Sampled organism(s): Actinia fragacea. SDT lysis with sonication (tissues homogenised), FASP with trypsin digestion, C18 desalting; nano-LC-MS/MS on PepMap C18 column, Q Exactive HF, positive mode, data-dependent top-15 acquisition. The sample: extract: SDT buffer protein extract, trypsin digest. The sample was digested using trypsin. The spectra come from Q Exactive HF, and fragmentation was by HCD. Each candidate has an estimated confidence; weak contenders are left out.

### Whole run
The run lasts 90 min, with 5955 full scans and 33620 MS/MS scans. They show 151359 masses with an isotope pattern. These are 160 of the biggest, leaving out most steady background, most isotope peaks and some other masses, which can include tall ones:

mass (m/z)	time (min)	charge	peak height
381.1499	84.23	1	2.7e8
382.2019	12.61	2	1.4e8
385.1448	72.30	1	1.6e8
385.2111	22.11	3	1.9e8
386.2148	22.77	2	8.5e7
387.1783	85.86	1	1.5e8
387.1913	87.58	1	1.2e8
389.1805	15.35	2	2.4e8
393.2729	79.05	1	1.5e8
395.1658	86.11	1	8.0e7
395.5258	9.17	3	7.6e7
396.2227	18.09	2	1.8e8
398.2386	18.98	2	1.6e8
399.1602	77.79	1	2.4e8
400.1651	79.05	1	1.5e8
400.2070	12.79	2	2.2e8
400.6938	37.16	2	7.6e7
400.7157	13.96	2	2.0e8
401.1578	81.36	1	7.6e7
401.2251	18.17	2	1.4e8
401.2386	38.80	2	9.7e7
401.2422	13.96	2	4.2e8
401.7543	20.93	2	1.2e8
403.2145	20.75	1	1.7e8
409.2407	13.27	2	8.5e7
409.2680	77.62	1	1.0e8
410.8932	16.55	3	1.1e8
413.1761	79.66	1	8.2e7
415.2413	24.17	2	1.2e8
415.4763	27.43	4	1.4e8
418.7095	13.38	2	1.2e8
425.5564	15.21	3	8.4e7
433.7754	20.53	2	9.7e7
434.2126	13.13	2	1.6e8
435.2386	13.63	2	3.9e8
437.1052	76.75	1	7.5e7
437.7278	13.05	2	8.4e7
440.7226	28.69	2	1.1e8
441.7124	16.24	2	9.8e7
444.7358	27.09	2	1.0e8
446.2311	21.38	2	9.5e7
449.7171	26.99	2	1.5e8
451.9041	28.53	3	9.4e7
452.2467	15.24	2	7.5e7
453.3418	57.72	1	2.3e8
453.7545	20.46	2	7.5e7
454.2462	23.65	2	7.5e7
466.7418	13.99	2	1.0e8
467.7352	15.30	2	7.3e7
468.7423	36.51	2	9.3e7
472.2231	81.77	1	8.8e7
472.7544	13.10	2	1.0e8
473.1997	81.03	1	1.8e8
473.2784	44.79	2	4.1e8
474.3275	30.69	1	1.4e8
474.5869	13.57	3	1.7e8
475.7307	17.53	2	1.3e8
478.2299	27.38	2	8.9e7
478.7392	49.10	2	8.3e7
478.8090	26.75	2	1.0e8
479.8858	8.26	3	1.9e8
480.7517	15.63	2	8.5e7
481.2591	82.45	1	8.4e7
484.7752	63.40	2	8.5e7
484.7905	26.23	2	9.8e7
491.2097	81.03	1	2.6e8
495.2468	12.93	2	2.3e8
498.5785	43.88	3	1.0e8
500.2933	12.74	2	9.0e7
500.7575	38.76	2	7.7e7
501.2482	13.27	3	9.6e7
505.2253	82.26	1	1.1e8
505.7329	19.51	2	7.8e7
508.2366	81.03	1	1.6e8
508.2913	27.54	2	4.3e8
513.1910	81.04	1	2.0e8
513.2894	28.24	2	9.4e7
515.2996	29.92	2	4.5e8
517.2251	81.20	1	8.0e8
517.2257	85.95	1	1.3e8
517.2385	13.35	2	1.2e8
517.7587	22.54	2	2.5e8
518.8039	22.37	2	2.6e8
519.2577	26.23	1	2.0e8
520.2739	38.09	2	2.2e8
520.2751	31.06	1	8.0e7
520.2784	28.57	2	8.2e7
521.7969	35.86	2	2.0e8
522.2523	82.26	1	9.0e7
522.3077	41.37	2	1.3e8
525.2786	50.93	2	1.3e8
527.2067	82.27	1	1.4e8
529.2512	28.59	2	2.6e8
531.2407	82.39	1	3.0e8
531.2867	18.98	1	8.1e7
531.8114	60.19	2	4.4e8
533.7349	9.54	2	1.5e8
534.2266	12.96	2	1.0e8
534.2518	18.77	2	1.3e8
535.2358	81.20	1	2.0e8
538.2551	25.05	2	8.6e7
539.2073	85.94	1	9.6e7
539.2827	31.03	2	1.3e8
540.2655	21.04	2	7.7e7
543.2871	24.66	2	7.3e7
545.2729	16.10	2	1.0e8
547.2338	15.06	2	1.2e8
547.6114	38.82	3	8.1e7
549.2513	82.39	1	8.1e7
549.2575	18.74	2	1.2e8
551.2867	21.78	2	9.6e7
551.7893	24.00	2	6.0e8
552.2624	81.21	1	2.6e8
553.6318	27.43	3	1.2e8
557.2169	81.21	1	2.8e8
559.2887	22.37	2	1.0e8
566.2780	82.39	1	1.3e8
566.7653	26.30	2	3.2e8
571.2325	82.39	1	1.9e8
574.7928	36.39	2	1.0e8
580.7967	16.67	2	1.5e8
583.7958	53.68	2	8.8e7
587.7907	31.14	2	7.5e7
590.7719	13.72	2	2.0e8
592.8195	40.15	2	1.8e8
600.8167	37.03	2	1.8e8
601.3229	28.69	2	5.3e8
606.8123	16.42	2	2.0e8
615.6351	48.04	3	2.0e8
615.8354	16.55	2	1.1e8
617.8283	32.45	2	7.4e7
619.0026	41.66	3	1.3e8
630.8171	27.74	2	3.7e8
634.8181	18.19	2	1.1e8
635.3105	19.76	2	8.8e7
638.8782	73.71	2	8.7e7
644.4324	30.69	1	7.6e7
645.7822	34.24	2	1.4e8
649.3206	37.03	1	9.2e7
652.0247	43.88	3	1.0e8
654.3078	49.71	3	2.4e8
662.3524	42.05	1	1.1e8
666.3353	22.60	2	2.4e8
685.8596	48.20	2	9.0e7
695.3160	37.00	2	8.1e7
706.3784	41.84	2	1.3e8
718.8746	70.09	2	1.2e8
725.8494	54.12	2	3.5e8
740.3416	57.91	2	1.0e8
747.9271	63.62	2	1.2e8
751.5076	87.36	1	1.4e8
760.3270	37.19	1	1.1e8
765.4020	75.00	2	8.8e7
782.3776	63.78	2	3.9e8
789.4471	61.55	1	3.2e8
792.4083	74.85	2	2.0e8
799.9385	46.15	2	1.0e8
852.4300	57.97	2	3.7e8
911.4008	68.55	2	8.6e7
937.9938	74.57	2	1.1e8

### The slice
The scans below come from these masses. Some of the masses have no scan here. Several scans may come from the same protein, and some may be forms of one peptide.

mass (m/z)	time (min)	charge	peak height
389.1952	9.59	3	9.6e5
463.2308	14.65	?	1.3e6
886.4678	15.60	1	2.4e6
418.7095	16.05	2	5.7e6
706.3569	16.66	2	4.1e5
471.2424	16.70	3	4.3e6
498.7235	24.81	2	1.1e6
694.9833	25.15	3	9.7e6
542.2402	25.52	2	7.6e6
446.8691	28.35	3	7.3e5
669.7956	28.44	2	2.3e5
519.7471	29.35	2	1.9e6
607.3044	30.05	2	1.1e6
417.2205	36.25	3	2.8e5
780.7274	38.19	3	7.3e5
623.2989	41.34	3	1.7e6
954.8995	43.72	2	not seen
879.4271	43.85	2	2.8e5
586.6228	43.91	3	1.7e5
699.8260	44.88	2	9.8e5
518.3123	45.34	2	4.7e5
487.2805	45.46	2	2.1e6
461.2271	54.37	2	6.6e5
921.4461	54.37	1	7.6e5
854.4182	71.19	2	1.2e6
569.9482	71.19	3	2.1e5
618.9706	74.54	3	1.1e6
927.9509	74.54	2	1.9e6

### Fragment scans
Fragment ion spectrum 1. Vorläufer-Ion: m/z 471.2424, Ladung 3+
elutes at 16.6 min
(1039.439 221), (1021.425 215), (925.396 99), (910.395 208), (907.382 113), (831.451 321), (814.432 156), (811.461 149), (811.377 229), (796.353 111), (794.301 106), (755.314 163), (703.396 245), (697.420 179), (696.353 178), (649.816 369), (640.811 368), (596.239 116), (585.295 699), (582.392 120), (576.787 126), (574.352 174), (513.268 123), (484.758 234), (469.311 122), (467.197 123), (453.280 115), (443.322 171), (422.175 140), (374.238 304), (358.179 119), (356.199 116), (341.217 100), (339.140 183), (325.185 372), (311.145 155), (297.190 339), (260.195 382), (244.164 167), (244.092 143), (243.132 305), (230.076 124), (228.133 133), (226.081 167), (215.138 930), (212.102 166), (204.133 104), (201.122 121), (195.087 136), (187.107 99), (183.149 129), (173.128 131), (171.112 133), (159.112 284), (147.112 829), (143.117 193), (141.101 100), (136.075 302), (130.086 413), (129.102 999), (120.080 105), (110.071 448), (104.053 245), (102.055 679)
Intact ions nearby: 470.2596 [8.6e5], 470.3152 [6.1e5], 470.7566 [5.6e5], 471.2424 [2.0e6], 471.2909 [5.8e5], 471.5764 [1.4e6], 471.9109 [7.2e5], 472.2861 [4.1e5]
Peak assignments:
  102.06 imm E
  110.07 imm H
  129.10 y(1)-H2O
  130.09 y(1)-NH3
  147.11 y(1)
  173.13 internal SL-CO
  195.09 internal GH
  201.12 internal SL
  215.14 a(2)
  228.13 internal LN
  243.13 b(2)
  244.16 y(4)++
  260.20 y(2)
  339.14 internal GSGH
  341.22 internal LNI
  374.24 y(3)
  469.31 y(4)-H2O
  484.76 y(8)++
  513.27 y(9)++
  574.35 y(5)
  576.79 y(11)-NH3++
  585.30 y(11)++
  640.81 y(12)-H2O++
  649.82 y(12)++
  703.40 y(6)
  814.43 y(7)-NH3
  831.45 y(7)
  907.38 b(9)-H2O
  925.40 b(9)
Rank 1: IEGSGHQESLNIK (confidence 0.99)
Source protein: Src substrate cortactin-like (LOC116293864, A0A6P8HNF6, Actinia tenebrosa)

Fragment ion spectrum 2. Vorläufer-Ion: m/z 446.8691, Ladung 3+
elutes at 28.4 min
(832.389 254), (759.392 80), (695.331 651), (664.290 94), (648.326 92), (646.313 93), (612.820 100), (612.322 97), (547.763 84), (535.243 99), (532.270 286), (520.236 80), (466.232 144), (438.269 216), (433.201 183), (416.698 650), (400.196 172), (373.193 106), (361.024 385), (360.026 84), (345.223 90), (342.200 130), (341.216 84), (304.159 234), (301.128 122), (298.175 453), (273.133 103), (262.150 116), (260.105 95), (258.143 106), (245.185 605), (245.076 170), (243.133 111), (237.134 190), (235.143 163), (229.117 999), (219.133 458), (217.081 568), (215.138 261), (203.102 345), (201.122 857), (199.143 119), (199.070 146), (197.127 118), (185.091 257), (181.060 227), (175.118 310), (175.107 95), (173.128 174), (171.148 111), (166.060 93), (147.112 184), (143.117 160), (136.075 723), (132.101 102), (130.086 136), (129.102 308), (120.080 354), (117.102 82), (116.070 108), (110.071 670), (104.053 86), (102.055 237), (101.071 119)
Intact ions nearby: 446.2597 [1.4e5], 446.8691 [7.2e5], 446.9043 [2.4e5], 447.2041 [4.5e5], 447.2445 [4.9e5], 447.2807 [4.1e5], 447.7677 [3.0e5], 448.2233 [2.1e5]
Peak assignments:
  102.06 imm E
  110.07 imm H
  136.08 imm Y
  175.12 y(1)
  217.08 a(2)
  245.08 b(2)
  304.16 y(2)
  400.20 internal YVH
  416.70 y(6)++
  433.20 y(3)
  466.23 y(7)++
  532.27 y(4)
  547.76 y(8)++
  695.33 y(5)
  832.39 y(6)
Rank 1: DEYVHYVEER (confidence 0.99)
Source protein: Pyruvate kinase (LOC116300021, A0A6P8I9C5, Actinia tenebrosa)

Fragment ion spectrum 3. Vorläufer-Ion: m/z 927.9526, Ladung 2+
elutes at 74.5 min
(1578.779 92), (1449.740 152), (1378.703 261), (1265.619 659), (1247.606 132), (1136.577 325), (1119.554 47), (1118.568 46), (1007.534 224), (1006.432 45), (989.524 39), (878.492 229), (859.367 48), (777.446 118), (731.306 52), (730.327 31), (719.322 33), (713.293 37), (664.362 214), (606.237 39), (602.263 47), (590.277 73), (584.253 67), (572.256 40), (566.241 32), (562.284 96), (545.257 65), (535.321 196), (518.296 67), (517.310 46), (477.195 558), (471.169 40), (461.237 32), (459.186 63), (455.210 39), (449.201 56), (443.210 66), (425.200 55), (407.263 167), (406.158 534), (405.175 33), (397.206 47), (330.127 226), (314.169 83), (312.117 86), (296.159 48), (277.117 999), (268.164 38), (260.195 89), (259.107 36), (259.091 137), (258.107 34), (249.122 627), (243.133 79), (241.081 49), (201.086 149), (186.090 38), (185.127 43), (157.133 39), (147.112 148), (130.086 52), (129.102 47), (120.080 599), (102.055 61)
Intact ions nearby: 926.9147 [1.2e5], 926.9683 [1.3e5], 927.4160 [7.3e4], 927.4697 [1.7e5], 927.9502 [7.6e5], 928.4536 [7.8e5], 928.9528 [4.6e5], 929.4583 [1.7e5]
Peak assignments:
  102.06 imm E
  120.08 imm F
  129.10 y(1)-H2O
  130.09 y(1)-NH3
  147.11 y(1)
  157.13 internal AI-CO
  185.13 internal AI
  201.09 internal EA
  241.08 internal EE-H2O
  243.13 internal IE
  249.12 a(2)
  258.11 internal EQ
  259.09 internal EE
  259.11 b(2)-H2O
  260.20 y(2)
  277.12 b(2)
  296.16 internal EAI-H2O
  312.12 internal EEA-H2O
  314.17 internal EAI
  330.13 internal EEA
  405.18 internal EQF
  406.16 b(3)
  407.26 y(3)
  443.21 internal EEAI
  449.20 a(4)
  459.19 b(4)-H2O
  477.20 b(4)
  517.31 y(4)-H2O
  518.30 y(4)-NH3
  535.32 y(4)
  562.28 a(5)
  590.28 b(5)
  664.36 y(5)
  719.32 b(6)
  777.45 y(6)
  878.49 y(7)
  989.52 y(8)-H2O
  1007.53 y(8)
  1118.57 y(9)-H2O
  1119.55 y(9)-NH3
  1136.58 y(9)
  1247.61 y(10)-H2O
  1265.62 y(10)
  1378.70 y(11)
  1449.74 y(12)
  1578.78 y(13)
Rank 1: FEEAIEEETLEQFLK (confidence 0.99)
Source protein: SH3 domain-binding glutamic acid-rich-like protein (LOC116303176, A0A6P8INB4, Actinia tenebrosa)

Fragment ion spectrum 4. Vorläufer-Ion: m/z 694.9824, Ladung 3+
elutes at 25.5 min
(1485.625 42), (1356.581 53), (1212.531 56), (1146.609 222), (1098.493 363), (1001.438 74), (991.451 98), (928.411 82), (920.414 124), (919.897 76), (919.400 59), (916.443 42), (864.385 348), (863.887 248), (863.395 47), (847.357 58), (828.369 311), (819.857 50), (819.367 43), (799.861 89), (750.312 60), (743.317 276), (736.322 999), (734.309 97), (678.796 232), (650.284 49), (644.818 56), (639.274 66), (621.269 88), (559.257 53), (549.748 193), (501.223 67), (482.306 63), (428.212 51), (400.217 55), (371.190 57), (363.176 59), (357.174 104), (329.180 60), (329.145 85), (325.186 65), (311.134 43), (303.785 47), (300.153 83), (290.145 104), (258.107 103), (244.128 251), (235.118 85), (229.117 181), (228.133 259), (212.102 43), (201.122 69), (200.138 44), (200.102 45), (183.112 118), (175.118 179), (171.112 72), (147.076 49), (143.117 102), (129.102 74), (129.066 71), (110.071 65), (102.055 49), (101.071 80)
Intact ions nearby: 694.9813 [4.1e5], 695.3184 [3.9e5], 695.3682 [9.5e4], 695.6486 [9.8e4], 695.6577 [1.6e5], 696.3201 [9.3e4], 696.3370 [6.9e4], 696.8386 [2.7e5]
Peak assignments: none
Rank 1: no reliable match

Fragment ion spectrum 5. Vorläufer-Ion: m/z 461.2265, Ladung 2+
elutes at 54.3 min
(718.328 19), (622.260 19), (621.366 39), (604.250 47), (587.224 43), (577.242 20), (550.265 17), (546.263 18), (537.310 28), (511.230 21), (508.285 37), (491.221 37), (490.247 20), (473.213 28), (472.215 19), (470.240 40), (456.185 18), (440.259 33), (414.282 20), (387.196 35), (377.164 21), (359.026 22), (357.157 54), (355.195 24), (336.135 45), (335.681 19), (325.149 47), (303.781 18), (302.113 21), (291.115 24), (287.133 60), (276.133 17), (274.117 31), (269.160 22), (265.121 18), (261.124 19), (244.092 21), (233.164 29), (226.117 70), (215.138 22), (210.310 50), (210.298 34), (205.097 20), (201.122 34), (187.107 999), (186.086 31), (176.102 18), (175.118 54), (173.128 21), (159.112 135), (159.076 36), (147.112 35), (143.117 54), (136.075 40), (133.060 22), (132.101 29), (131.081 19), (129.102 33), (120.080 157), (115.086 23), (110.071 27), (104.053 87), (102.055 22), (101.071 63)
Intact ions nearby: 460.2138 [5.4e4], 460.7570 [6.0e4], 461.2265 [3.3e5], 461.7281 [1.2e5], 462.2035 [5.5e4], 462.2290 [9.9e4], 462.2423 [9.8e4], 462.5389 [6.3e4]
Peak assignments:
  101.07 imm Q
  104.05 imm M
  120.08 imm F
  131.08 a(2)
  159.08 b(2)
  186.09 internal GQ
  187.11 y(2)
  205.10 internal FG
  276.13 internal QF
  287.13 b(3)
  336.14 internal FGM
  473.21 b(5)-H2O
  491.22 b(5)
  604.25 b(6)-H2O
  622.26 b(6)
Rank 1: TGQFGMIPA (confidence 0.98)
Source protein: LIM and SH3 domain protein Lasp-like (LOC116300074, A0A6P8IDY0, Actinia tenebrosa)

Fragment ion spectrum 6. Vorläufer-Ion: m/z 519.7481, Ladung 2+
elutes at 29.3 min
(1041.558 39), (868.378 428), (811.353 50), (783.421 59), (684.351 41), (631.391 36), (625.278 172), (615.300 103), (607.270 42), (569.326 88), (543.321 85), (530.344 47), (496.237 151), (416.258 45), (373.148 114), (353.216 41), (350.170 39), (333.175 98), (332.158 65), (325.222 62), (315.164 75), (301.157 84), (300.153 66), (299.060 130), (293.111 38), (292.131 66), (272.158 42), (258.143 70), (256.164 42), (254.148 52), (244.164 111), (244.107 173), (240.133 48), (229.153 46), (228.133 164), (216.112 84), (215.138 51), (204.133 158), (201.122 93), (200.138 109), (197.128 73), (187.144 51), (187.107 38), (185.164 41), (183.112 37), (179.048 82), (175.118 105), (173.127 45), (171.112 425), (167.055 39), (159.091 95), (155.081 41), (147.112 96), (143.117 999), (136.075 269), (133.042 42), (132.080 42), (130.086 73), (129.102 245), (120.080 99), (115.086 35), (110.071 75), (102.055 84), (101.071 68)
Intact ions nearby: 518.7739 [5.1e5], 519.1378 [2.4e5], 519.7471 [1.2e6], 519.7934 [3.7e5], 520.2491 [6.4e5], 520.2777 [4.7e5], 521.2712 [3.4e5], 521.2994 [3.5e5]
Peak assignments:
  102.06 imm E
  129.10 y(1)-H2O
  130.09 y(1)-NH3
  136.08 imm Y
  143.12 a(2)
  147.11 y(1)
  159.09 imm W
  171.11 b(2)
  187.11 y(2)-NH3
  200.14 a(3)
  204.13 y(2)
  216.11 internal GW-CO
  228.13 b(3)
  244.11 internal GW
  293.11 internal EY
  315.16 y(3)-H2O
  333.18 y(3)
  373.15 internal GWE
  496.24 y(4)
  607.27 y(5)-H2O
  625.28 y(5)
  811.35 y(6)
  868.38 y(7)
Rank 1: AVGWEYEGK (confidence 0.99)
Source protein: Src substrate cortactin-like (LOC116293864, A0A6P8HNF6, Actinia tenebrosa)

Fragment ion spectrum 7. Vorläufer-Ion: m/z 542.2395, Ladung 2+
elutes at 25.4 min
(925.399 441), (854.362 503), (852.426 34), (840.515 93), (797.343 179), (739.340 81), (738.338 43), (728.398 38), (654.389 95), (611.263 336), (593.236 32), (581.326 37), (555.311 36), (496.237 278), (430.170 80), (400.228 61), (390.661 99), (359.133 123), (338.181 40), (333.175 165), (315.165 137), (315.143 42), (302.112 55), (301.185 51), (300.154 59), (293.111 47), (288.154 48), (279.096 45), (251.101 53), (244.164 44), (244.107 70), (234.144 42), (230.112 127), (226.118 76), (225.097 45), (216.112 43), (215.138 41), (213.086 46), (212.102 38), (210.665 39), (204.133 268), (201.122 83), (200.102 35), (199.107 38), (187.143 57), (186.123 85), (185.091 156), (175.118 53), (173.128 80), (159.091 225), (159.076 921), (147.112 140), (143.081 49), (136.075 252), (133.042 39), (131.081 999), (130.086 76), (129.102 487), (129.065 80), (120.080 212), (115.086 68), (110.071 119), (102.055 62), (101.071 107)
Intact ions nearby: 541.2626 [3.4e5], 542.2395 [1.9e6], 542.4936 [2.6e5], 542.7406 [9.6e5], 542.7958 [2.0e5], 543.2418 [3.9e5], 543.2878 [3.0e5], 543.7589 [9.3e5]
Peak assignments:
  101.07 internal AG-CO
  102.06 imm E
  115.09 internal AA-CO
  129.07 internal AG
  129.10 y(1)-H2O
  130.09 y(1)-NH3
  131.08 a(2)
  136.08 imm Y
  143.08 internal AA
  147.11 y(1)
  159.08 b(2)
  159.09 imm W
  186.12 y(2)-H2O
  200.10 internal AAG
  204.13 y(2)
  212.10 b(3)-H2O
  216.11 internal GW-CO
  230.11 b(3)
  244.11 internal GW
  251.10 internal DY-CO
  279.10 internal DY
  293.11 internal YE
  302.11 internal WD
  315.14 internal AGW
  315.17 y(3)-H2O
  333.18 y(3)
  359.13 internal GWD
  390.66 y(6)-NH3++
  430.17 internal AGWD
  496.24 y(4)
  611.26 y(5)
  797.34 y(6)
  854.36 y(7)
  925.40 y(8)
Rank 1: SAAGWDYEGK (confidence 0.99)
Source protein: Src substrate cortactin-like (LOC116293864, A0A6P8HNF6, Actinia tenebrosa)

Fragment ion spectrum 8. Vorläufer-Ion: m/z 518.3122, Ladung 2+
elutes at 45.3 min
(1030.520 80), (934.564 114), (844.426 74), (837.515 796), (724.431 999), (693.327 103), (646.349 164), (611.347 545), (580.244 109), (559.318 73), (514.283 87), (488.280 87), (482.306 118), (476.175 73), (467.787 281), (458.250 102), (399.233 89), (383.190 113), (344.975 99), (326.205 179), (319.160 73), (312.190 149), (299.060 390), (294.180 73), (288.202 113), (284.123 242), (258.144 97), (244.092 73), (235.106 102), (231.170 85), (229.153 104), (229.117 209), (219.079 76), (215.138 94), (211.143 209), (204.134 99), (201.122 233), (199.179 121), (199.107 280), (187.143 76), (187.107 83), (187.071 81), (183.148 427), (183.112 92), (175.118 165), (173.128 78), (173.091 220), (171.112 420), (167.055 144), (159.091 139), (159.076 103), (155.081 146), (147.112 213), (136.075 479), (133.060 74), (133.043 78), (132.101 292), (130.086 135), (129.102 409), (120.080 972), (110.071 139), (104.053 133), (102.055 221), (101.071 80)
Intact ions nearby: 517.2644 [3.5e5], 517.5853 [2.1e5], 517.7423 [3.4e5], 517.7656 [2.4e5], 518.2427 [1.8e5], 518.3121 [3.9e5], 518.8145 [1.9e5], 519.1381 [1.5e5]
Peak assignments:
  102.06 imm E
  132.10 y(1)
  171.11 a(2)
  199.11 b(2)
  211.14 y(2)-H2O
  229.15 y(2)
  294.18 b(3)-H2O
  312.19 b(3)
  326.21 y(3)
  399.23 internal LER
  467.79 y(8)++
  482.31 y(4)
  611.35 y(5)
  724.43 y(6)
  837.52 y(7)
  934.56 y(8)
Rank 1: TPLLERPPL (confidence 0.99)
Source protein: Uncharacterized protein LOC116288380 (LOC116288380, A0A6P8H6A4, Actinia tenebrosa)

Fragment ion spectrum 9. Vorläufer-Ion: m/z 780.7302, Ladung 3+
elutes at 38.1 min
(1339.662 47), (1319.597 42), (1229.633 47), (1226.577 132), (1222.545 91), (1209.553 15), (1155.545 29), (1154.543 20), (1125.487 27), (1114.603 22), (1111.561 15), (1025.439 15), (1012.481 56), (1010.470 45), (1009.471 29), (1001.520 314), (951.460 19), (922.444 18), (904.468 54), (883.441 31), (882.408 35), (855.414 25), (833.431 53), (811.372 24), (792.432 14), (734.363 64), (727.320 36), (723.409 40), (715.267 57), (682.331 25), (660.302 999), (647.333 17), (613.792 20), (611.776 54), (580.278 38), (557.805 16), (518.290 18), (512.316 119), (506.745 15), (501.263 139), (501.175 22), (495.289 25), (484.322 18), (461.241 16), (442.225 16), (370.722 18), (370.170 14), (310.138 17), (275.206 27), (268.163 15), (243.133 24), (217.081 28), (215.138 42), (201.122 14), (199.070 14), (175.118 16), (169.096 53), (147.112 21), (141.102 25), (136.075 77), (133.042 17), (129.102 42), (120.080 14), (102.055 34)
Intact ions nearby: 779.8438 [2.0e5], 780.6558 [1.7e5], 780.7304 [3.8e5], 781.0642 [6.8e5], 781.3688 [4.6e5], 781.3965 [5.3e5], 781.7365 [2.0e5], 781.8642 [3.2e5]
Peak assignments:
  102.06 imm E
  129.10 y(1)-H2O
  133.04 imm C(cam)
  147.11 y(1)
  169.10 b(2)-NH3
  268.16 b(3)-NH3
  275.21 y(2)
  442.23 b(8)++
  484.32 a(5)
  495.29 b(5)-NH3
  501.18 internal PNC[+57.0215]E
  501.26 y(9)++
  506.75 b(9)++
  512.32 b(5)
  518.29 y(4)
  557.81 y(10)++
  613.79 b(11)++
  647.33 y(5)
  715.27 internal PNC[+57.0215]EVD
  723.41 b(7)
  734.36 y(6)
  833.43 y(7)
  883.44 b(8)
  904.47 y(8)
  1001.52 y(9)
  1012.48 b(9)
  1114.60 y(10)
  1209.55 b(11)-NH3
  1226.58 b(11)
  1229.63 y(11)
  1339.66 b(12)
Rank 1: KGVNLPNC[+57.0215]EVDLPAVSEQDKK (confidence 0.99)
Source protein: Pyruvate kinase (LOC116300021, A0A6P8I9C5, Actinia tenebrosa)

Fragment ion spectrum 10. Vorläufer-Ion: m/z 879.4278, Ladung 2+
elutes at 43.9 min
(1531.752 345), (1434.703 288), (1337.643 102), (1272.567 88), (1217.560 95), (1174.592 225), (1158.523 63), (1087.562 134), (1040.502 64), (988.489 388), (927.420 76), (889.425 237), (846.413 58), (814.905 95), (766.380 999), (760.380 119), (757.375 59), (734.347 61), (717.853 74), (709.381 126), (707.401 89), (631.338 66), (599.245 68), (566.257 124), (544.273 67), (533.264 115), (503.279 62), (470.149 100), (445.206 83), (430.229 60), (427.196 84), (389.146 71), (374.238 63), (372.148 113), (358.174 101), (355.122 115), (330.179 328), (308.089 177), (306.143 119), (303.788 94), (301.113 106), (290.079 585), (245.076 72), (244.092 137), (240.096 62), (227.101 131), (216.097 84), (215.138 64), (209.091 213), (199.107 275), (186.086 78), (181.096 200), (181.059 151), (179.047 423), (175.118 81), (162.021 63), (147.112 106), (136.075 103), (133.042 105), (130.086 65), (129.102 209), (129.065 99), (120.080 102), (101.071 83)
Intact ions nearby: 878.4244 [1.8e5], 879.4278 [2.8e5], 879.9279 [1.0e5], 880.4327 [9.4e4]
Peak assignments:
  101.07 imm Q
  129.10 y(1)-H2O
  130.09 y(1)-NH3
  136.08 imm Y
  147.11 y(1)
  199.11 a(2)
  209.09 b(2)-H2O
  216.10 internal EN-CO
  227.10 b(2)
  244.09 internal EN
  306.14 b(3)-H2O
  358.17 internal PPY
  372.15 internal QEN
  374.24 y(3)
  445.21 internal PPYS
  503.28 y(4)
  544.27 internal PPYSV
  566.26 b(5)-H2O
  631.34 y(5)
  717.85 y(12)++
  757.38 y(13)-H2O++
  760.38 y(6)
  766.38 y(13)++
  814.91 y(14)++
  889.43 y(7)
  988.49 y(8)
  1087.56 y(9)
  1174.59 y(10)
  1337.64 y(11)
  1434.70 y(12)
  1531.75 y(13)
Rank 1: EPPPYSVVEEQENLK (confidence 0.99)
Source protein: Secretory carrier-associated membrane protein (LOC116299979, A0A6P8IDT1, Actinia tenebrosa)

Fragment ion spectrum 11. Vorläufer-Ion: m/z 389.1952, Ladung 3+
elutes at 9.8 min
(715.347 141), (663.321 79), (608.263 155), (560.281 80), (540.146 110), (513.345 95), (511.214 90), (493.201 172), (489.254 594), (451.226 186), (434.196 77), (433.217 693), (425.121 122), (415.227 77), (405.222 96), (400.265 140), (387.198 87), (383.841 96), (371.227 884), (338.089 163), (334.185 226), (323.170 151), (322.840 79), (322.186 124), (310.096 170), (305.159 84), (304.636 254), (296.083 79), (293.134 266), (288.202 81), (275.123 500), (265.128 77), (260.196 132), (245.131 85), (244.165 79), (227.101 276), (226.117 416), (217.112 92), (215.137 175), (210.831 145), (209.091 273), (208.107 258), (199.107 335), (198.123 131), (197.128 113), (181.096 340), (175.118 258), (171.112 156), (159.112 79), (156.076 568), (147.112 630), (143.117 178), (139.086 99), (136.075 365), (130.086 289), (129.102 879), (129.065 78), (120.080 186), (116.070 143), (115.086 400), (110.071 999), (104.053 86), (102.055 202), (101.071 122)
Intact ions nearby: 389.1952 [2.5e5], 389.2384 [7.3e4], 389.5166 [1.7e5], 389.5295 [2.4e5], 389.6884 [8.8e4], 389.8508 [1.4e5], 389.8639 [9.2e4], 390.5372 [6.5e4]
Peak assignments:
  101.07 a(1)
  102.06 imm E
  110.07 imm H
  156.08 y(1)
  198.12 a(2)
  208.11 b(2)-H2O
  209.09 b(2)-NH3
  226.12 b(2)
  245.13 y(4)++
  275.12 y(2)-H2O
  293.13 y(2)
  305.16 b(3)-H2O
  323.17 b(3)
  334.19 internal PVH
  433.22 b(4)-H2O
  434.20 b(4)-NH3
  451.23 b(4)
  489.25 y(4)
  560.28 internal PEPVH
  715.35 y(6)
Rank 1: QPPQPEPVHH (confidence 0.99)
Source protein: LIM and SH3 domain protein Lasp-like (LOC116300074, A0A6P8IDY0, Actinia tenebrosa)

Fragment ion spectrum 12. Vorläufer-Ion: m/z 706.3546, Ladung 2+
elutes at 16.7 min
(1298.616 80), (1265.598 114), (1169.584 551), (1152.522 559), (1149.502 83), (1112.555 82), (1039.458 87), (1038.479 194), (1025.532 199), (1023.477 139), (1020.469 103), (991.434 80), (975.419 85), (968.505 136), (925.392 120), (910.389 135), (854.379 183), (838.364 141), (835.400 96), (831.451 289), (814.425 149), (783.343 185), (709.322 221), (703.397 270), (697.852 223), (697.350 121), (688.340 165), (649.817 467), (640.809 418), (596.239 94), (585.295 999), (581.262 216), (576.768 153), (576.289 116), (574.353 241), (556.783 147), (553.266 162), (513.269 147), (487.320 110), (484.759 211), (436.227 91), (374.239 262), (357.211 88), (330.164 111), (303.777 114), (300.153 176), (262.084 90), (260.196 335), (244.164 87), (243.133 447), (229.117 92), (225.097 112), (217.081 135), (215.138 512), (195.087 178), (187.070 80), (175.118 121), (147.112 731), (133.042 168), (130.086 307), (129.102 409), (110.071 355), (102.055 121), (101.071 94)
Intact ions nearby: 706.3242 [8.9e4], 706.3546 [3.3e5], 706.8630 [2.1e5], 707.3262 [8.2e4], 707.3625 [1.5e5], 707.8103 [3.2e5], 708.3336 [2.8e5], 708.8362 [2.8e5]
Same neutral mass as scan 1, at another charge and at about the same time. Recurring here: scan 1's y(3), y(5), y(6), y(7), y(8)++, y(9)++, y(11)++ and y(12)++.
Peak assignments:
  101.07 imm Q
  102.06 imm E
  110.07 imm H
  129.10 y(1)-H2O
  130.09 y(1)-NH3
  147.11 y(1)
  187.07 internal EG
  195.09 internal GH
  215.14 a(2)
  217.08 internal ES
  243.13 b(2)
  260.20 y(2)
  300.15 b(3)
  330.16 internal ESL
  357.21 y(3)-NH3
  374.24 y(3)
  484.76 y(8)++
  487.32 y(4)
  513.27 y(9)++
  553.27 a(6)
  556.78 y(10)++
  574.35 y(5)
  576.29 y(11)-H2O++
  576.77 b(11)++
  581.26 b(6)
  585.30 y(11)++
  640.81 y(12)-H2O++
  649.82 y(12)++
  697.35 parent-H2O++
  697.85 parent-NH3++
  703.40 y(6)
  709.32 b(7)
  814.43 y(7)-NH3
  831.45 y(7)
  838.36 b(8)
  925.39 b(9)
  968.51 y(8)
  1020.47 b(10)-H2O
  1025.53 y(9)
  1038.48 b(10)
  1112.56 y(10)
  1152.52 b(11)
  1169.58 y(11)
  1265.60 b(12)
  1298.62 y(12)
Rank 1: IEGSGHQESLNIK (confidence 0.90)
Source protein: Src substrate cortactin-like (LOC116293864, A0A6P8HNF6, Actinia tenebrosa)

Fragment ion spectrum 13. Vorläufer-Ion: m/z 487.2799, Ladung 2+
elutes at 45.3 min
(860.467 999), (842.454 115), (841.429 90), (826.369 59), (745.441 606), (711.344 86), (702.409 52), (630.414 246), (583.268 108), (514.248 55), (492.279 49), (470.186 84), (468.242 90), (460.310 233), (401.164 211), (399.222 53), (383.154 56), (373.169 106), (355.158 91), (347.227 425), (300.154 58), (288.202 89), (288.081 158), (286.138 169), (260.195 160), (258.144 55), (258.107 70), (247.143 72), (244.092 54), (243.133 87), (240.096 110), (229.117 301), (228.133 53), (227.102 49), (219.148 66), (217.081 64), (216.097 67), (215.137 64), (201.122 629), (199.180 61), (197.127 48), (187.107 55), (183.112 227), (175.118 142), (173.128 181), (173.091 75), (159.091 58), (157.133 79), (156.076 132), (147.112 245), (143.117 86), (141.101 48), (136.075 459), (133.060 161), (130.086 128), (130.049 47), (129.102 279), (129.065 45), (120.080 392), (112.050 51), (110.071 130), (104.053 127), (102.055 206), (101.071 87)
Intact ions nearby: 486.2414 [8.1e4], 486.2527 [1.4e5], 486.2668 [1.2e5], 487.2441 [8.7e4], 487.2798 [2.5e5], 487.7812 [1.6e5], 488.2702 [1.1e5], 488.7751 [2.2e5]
Peak assignments:
  129.10 y(1)-H2O
  130.09 y(1)-NH3
  147.11 y(1)
  201.12 a(2)
  229.12 b(2)
  260.20 y(2)
  286.14 internal DGL
  288.08 internal DDG
  347.23 y(3)
  373.17 a(4)
  383.15 b(4)-H2O
  399.22 internal DGLI
  401.16 b(4)
  460.31 y(4)
  514.25 b(5)
  630.41 y(6)
  745.44 y(7)
  842.45 y(8)-H2O
  860.47 y(8)
Rank 1: IDDGLISLK (confidence 0.99)
Source protein: Pyruvate kinase (LOC116300021, A0A6P8I9C5, Actinia tenebrosa)

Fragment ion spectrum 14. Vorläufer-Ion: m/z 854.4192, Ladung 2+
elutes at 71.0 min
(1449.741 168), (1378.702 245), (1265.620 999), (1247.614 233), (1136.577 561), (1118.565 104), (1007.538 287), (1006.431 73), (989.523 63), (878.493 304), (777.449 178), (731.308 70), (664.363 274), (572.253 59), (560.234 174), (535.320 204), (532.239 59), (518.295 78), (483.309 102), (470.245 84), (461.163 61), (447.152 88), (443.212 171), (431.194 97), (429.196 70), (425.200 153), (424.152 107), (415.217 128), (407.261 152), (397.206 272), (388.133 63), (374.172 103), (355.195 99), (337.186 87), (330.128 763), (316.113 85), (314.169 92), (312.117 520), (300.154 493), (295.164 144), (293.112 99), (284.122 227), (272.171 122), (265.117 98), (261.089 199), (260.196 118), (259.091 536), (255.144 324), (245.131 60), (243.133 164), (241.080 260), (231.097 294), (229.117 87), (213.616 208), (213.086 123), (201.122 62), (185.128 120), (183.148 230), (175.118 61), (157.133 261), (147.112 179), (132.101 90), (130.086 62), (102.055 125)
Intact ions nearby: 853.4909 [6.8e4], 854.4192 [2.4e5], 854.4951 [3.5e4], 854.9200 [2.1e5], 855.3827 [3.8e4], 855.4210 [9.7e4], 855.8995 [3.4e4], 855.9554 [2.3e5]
Compared with scan 3, the neutral mass is about 147.07 Da lighter. Recurring here: that scan's y(5), y(6), y(7), y(8), y(9), y(10), y(11) and y(12). Moved by the same mass: that scan's b(3) to 259.09 (b(2) here), b(4) to 330.13 (b(3) here), b(5) to 443.21 (b(4) here), b(6) to 572.25 (b(5) here).
Peak assignments:
  102.06 a(1)
  130.09 y(1)-NH3
  147.11 y(1)
  157.13 internal AI-CO
  185.13 internal AI
  231.10 a(2)
  241.08 b(2)-H2O
  243.13 internal IE
  259.09 b(2)
  260.20 y(2)
  312.12 b(3)-H2O
  314.17 internal EAI
  330.13 b(3)
  388.13 internal EEE
  407.26 y(3)
  415.22 a(4)
  425.20 b(4)-H2O
  443.21 b(4)
  518.30 y(4)-NH3
  535.32 y(4)
  572.25 b(5)
  664.36 y(5)
  777.45 y(6)
  878.49 y(7)
  989.52 y(8)-H2O
  1007.54 y(8)
  1118.57 y(9)-H2O
  1136.58 y(9)
  1247.61 y(10)-H2O
  1265.62 y(10)
  1378.70 y(11)
  1449.74 y(12)
Rank 1: EEAIEEETLEQFLK (confidence 0.99)
Source protein: SH3 domain-binding glutamic acid-rich-like protein (LOC116303176, A0A6P8INB4, Actinia tenebrosa)

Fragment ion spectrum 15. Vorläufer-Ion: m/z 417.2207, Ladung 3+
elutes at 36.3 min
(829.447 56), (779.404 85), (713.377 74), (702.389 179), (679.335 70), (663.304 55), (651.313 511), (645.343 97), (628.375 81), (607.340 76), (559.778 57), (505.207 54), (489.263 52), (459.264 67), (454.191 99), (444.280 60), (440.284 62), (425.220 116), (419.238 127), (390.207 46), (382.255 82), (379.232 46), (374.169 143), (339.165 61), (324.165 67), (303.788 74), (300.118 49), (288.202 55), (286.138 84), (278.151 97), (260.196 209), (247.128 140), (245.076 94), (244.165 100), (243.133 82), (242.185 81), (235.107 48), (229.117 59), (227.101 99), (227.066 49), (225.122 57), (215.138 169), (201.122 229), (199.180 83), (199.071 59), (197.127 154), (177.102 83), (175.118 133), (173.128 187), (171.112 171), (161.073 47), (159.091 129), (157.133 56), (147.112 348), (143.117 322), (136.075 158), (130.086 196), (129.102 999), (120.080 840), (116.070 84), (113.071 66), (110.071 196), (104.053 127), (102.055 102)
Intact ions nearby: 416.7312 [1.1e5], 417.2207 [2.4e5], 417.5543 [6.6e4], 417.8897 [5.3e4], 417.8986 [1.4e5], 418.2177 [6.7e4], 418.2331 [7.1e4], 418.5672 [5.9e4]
Peak assignments:
  102.06 imm E
  104.05 imm M
  120.08 imm F
  129.10 y(1)-H2O
  130.09 y(1)-NH3
  147.11 y(1)
  215.14 a(2)
  225.12 b(2)-H2O
  243.13 b(2)
  278.15 y(2)
  374.17 internal PEF
  390.21 y(6)++
  425.22 y(3)
  505.21 internal PEFM
  559.78 y(9)-H2O++
  651.31 y(5)
  779.40 y(6)
Rank 1: IEDLKPEFMK (confidence 0.99)
Source protein: Actin cytoskeleton-regulatory complex protein SLA1-like (LOC116307696, A0A6P8J7T8, Actinia tenebrosa)

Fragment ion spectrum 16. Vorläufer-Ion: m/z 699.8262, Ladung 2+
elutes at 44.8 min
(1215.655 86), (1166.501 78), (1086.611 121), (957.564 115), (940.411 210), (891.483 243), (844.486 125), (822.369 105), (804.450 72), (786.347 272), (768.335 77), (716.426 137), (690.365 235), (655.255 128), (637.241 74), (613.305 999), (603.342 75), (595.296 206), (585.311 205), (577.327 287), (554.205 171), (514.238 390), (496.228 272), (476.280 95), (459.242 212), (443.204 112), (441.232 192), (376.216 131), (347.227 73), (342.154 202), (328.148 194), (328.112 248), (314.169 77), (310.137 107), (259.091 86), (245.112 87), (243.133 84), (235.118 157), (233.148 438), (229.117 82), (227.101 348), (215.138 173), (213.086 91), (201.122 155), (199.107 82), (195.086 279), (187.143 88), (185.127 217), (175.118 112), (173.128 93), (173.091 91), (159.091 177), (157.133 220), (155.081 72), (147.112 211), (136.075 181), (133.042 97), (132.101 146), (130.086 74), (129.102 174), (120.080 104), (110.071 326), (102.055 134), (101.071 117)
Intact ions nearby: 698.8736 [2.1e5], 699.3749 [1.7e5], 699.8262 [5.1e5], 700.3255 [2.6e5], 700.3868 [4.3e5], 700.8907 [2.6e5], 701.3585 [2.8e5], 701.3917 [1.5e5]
Peak assignments:
  102.06 imm E
  110.07 imm H
  120.08 imm F
  132.10 y(1)
  155.08 internal TA-H2O
  173.09 internal TA
  195.09 b(2)
  199.11 internal PE-CO
  213.09 internal PD
  215.14 y(2)-H2O
  227.10 internal PE
  233.15 y(2)
  310.14 internal PET-H2O
  328.11 internal PDD
  328.15 internal PET
  342.15 b(3)
  441.23 y(4)-H2O
  443.20 b(4)
  459.24 y(4)
  496.23 b(5)-H2O
  514.24 b(5)
  554.21 internal PDDPE
  585.31 a(6)
  595.30 b(6)-H2O
  613.31 b(6)
  655.26 internal PDDPET
  768.34 y(7)-H2O
  786.35 y(7)
  940.41 b(9)
  1166.50 b(11)
Rank 1: GHFTAVPDDPETL (confidence 0.99)
Source protein: LIM and SH3 domain protein Lasp-like (LOC116300074, A0A6P8IDY0, Actinia tenebrosa)

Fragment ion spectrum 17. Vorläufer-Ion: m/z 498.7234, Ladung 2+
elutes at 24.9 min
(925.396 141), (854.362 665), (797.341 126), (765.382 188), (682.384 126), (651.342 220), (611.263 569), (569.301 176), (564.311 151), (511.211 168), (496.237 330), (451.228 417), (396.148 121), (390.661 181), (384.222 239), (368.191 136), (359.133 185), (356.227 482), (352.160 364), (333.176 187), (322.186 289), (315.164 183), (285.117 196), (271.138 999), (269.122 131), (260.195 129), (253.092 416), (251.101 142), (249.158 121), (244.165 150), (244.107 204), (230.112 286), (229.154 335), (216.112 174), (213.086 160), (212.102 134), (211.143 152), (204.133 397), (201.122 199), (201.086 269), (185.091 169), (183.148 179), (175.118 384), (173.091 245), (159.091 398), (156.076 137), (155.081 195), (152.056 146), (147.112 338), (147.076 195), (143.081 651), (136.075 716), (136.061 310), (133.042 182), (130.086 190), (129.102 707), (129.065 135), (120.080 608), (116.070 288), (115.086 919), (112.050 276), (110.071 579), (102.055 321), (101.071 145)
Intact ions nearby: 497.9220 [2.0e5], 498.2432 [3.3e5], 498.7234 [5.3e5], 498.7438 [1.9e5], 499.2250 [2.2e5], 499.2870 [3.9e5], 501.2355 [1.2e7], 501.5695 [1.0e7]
Against scan 7, the neutral mass is about 87.03 Da lighter. Recurring here: scan 7's y(1), y(2), y(3), y(4), y(5), y(6), y(7) and y(8). Moved by the same mass: that scan's b(3) to 143.08 (b(2) here).
Peak assignments:
  102.06 imm E
  115.09 a(2)
  129.10 y(1)-H2O
  130.09 y(1)-NH3
  136.08 imm Y
  143.08 b(2)
  147.11 y(1)
  159.09 imm W
  204.13 y(2)
  315.16 y(3)-H2O
  333.18 y(3)
  359.13 internal GWD
  390.66 y(6)-NH3++
  496.24 y(4)
  611.26 y(5)
  797.34 y(6)
  854.36 y(7)
  925.40 y(8)
Rank 1: AAGWDYEGK (confidence 0.99)
Source protein: Src substrate cortactin-like (LOC116293864, A0A6P8HNF6, Actinia tenebrosa)

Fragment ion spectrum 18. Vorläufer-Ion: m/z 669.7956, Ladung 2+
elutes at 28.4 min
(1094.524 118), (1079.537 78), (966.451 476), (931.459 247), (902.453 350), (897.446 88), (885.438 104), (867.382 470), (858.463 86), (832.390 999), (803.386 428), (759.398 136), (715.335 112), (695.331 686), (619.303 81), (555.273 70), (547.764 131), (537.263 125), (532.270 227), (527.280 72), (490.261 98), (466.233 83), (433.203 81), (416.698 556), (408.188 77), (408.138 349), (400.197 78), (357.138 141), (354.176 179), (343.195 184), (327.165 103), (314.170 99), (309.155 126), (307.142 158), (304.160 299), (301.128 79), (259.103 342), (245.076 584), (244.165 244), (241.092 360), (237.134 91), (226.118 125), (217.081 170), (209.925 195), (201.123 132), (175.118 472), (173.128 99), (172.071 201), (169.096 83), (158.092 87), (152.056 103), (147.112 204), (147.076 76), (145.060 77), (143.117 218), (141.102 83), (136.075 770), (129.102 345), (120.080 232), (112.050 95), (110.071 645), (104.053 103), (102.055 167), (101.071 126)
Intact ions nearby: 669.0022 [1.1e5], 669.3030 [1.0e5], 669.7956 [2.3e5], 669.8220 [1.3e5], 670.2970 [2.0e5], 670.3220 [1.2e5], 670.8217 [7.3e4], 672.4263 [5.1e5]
Same neutral mass as scan 2, at another charge and at about the same time. Recurring here: that scan's y(2), y(3), y(4), y(5), y(6), y(6)++, y(7)++ and y(8)++.
Peak assignments:
  102.06 imm E
  110.07 imm H
  136.08 imm Y
  158.09 y(1)-NH3
  175.12 y(1)
  217.08 a(2)
  237.13 internal VH
  245.08 b(2)
  301.13 internal HY
  304.16 y(2)
  400.20 internal YVH
  408.14 b(3)
  408.19 y(6)-NH3++
  416.70 y(6)++
  433.20 y(3)
  466.23 y(7)++
  532.27 y(4)
  547.76 y(8)++
  695.33 y(5)
  832.39 y(6)
  931.46 y(7)
  1094.52 y(8)
Rank 1: DEYVHYVEER (confidence 0.90)
Source protein: Pyruvate kinase (LOC116300021, A0A6P8I9C5, Actinia tenebrosa)

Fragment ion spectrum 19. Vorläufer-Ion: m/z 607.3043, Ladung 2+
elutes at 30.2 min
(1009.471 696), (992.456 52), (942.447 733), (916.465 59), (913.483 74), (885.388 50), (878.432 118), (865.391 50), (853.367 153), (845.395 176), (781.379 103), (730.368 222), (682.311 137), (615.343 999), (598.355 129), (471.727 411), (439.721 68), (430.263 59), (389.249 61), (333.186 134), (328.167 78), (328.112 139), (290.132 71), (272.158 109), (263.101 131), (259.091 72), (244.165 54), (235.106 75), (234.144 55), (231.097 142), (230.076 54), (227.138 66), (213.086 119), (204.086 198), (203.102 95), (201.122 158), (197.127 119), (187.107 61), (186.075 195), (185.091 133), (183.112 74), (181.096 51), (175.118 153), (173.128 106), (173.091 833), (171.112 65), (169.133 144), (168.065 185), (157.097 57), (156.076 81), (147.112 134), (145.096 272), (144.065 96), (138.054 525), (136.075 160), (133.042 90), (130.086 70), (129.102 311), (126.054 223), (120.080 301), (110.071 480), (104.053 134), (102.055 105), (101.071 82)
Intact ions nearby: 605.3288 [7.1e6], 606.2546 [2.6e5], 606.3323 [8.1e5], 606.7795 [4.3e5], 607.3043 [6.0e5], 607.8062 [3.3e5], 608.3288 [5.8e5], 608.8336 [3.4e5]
Peak assignments:
  102.06 imm E
  145.10 a(2)
  173.09 b(2)
  175.12 y(1)
  244.17 a(3)
  272.16 b(3)
  328.11 internal PDD
  389.25 y(3)
  471.73 y(8)++
  615.34 y(5)
  730.37 y(6)
  845.40 y(7)
  942.45 y(8)
Rank 1: TAVPDDPETLR (confidence 0.99)
Source protein: LIM and SH3 domain protein Lasp-like (LOC116300074, A0A6P8IDY0, Actinia tenebrosa)

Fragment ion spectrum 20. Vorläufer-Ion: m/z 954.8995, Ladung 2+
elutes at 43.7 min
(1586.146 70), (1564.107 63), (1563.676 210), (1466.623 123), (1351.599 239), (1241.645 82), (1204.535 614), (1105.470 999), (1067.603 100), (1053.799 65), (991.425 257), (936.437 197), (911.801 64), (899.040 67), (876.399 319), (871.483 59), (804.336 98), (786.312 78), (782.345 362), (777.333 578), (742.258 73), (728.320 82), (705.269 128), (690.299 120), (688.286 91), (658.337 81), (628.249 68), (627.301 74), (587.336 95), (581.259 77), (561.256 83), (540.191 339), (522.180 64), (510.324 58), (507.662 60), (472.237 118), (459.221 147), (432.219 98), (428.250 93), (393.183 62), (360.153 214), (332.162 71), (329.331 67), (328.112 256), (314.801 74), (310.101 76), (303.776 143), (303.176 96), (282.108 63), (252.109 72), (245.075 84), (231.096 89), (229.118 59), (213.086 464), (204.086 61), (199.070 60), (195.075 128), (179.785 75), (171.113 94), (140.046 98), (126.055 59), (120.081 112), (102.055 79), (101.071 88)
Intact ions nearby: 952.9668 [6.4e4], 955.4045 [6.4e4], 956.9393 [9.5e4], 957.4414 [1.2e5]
Peak assignments:
  101.07 imm Q
  102.06 a(1)
  120.08 imm F
  213.09 b(2)-H2O
  231.10 b(2)
  303.18 y(2)
  328.11 b(3)-H2O
  360.15 internal PDF
  432.22 y(3)
  459.22 internal PDFV
  540.19 b(5)-H2O
  561.26 y(4)
  688.29 internal PDFVND
  690.30 y(5)
  705.27 b(6)
  777.33 y(6)
  782.35 y(13)++
  804.34 b(7)
  876.40 y(7)
  991.43 y(8)
  1105.47 y(9)
  1204.54 y(10)
  1351.60 y(11)
  1466.62 y(12)
  1563.68 y(13)
Rank 1: ETDPDFVNDVSEEEQR (confidence 0.90)
Source protein: Src substrate cortactin-like (LOC116293864, A0A6P8HNF6, Actinia tenebrosa)

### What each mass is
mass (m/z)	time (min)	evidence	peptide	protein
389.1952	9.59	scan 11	QPPQPEPVHH	LIM and SH3 domain protein Lasp-like (A0A6P8IDY0)
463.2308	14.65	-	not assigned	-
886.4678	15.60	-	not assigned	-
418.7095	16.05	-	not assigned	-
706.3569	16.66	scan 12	IEGSGHQESLNIK	Src substrate cortactin-like (A0A6P8HNF6)
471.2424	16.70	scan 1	IEGSGHQESLNIK	Src substrate cortactin-like (A0A6P8HNF6)
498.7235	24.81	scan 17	AAGWDYEGK	Src substrate cortactin-like (A0A6P8HNF6)
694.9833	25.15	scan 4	not assigned	-
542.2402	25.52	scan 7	SAAGWDYEGK	Src substrate cortactin-like (A0A6P8HNF6)
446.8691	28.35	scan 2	DEYVHYVEER	Pyruvate kinase (A0A6P8I9C5)
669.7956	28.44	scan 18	DEYVHYVEER	Pyruvate kinase (A0A6P8I9C5)
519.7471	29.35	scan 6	AVGWEYEGK	Src substrate cortactin-like (A0A6P8HNF6)
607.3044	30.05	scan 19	TAVPDDPETLR	LIM and SH3 domain protein Lasp-like (A0A6P8IDY0)
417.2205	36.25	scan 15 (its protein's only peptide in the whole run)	IEDLKPEFMK	Actin cytoskeleton-regulatory complex protein SLA1-like (A0A6P8J7T8) (rests on one peptide)
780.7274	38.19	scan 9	KGVNLPNC[+57.0215]EVDLPAVSEQDKK	Pyruvate kinase (A0A6P8I9C5)
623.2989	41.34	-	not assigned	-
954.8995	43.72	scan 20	ETDPDFVNDVSEEEQR	Src substrate cortactin-like (A0A6P8HNF6)
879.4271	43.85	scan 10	EPPPYSVVEEQENLK	Secretory carrier-associated membrane protein (A0A6P8IDT1)
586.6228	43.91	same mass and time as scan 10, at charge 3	EPPPYSVVEEQENLK	Secretory carrier-associated membrane protein (A0A6P8IDT1)
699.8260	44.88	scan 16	GHFTAVPDDPETL	LIM and SH3 domain protein Lasp-like (A0A6P8IDY0)
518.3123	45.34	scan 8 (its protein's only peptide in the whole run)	TPLLERPPL	Uncharacterized protein LOC116288380 (A0A6P8H6A4) (rests on one peptide)
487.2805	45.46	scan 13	IDDGLISLK	Pyruvate kinase (A0A6P8I9C5)
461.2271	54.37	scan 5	TGQFGMIPA	LIM and SH3 domain protein Lasp-like (A0A6P8IDY0)
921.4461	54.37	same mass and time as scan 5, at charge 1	TGQFGMIPA	LIM and SH3 domain protein Lasp-like (A0A6P8IDY0)
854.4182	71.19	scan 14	EEAIEEETLEQFLK	SH3 domain-binding glutamic acid-rich-like protein (A0A6P8INB4)
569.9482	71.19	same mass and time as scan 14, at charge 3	EEAIEEETLEQFLK	SH3 domain-binding glutamic acid-rich-like protein (A0A6P8INB4)
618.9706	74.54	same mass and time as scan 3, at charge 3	FEEAIEEETLEQFLK	SH3 domain-binding glutamic acid-rich-like protein (A0A6P8INB4)
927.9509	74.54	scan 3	FEEAIEEETLEQFLK	SH3 domain-binding glutamic acid-rich-like protein (A0A6P8INB4)

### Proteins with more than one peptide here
- Scans 1, 6, 7, 12, 17 and 20: 5 peptides of Src substrate cortactin-like (LOC116293864, A0A6P8HNF6, Actinia tenebrosa). These scans cover residues 23-38, 44-56, 172-181 and 247-255 of its 534 residues.
- Scans 2, 9, 13 and 18: 3 peptides of Pyruvate kinase (LOC116300021, A0A6P8I9C5, Actinia tenebrosa). These scans cover residues 8-17, 174-182 and 205-225 of its 553 residues.
- Scans 3 and 14: 2 peptides of SH3 domain-binding glutamic acid-rich-like protein (LOC116303176, A0A6P8INB4, Actinia tenebrosa). These scans cover residues 78-92 of its 94 residues.
- Scans 5, 11, 16 and 19: 4 peptides of LIM and SH3 domain protein Lasp-like (LOC116300074, A0A6P8IDY0, Actinia tenebrosa). These scans cover residues 95-108, 164-173 and 226-234 of its 240 residues.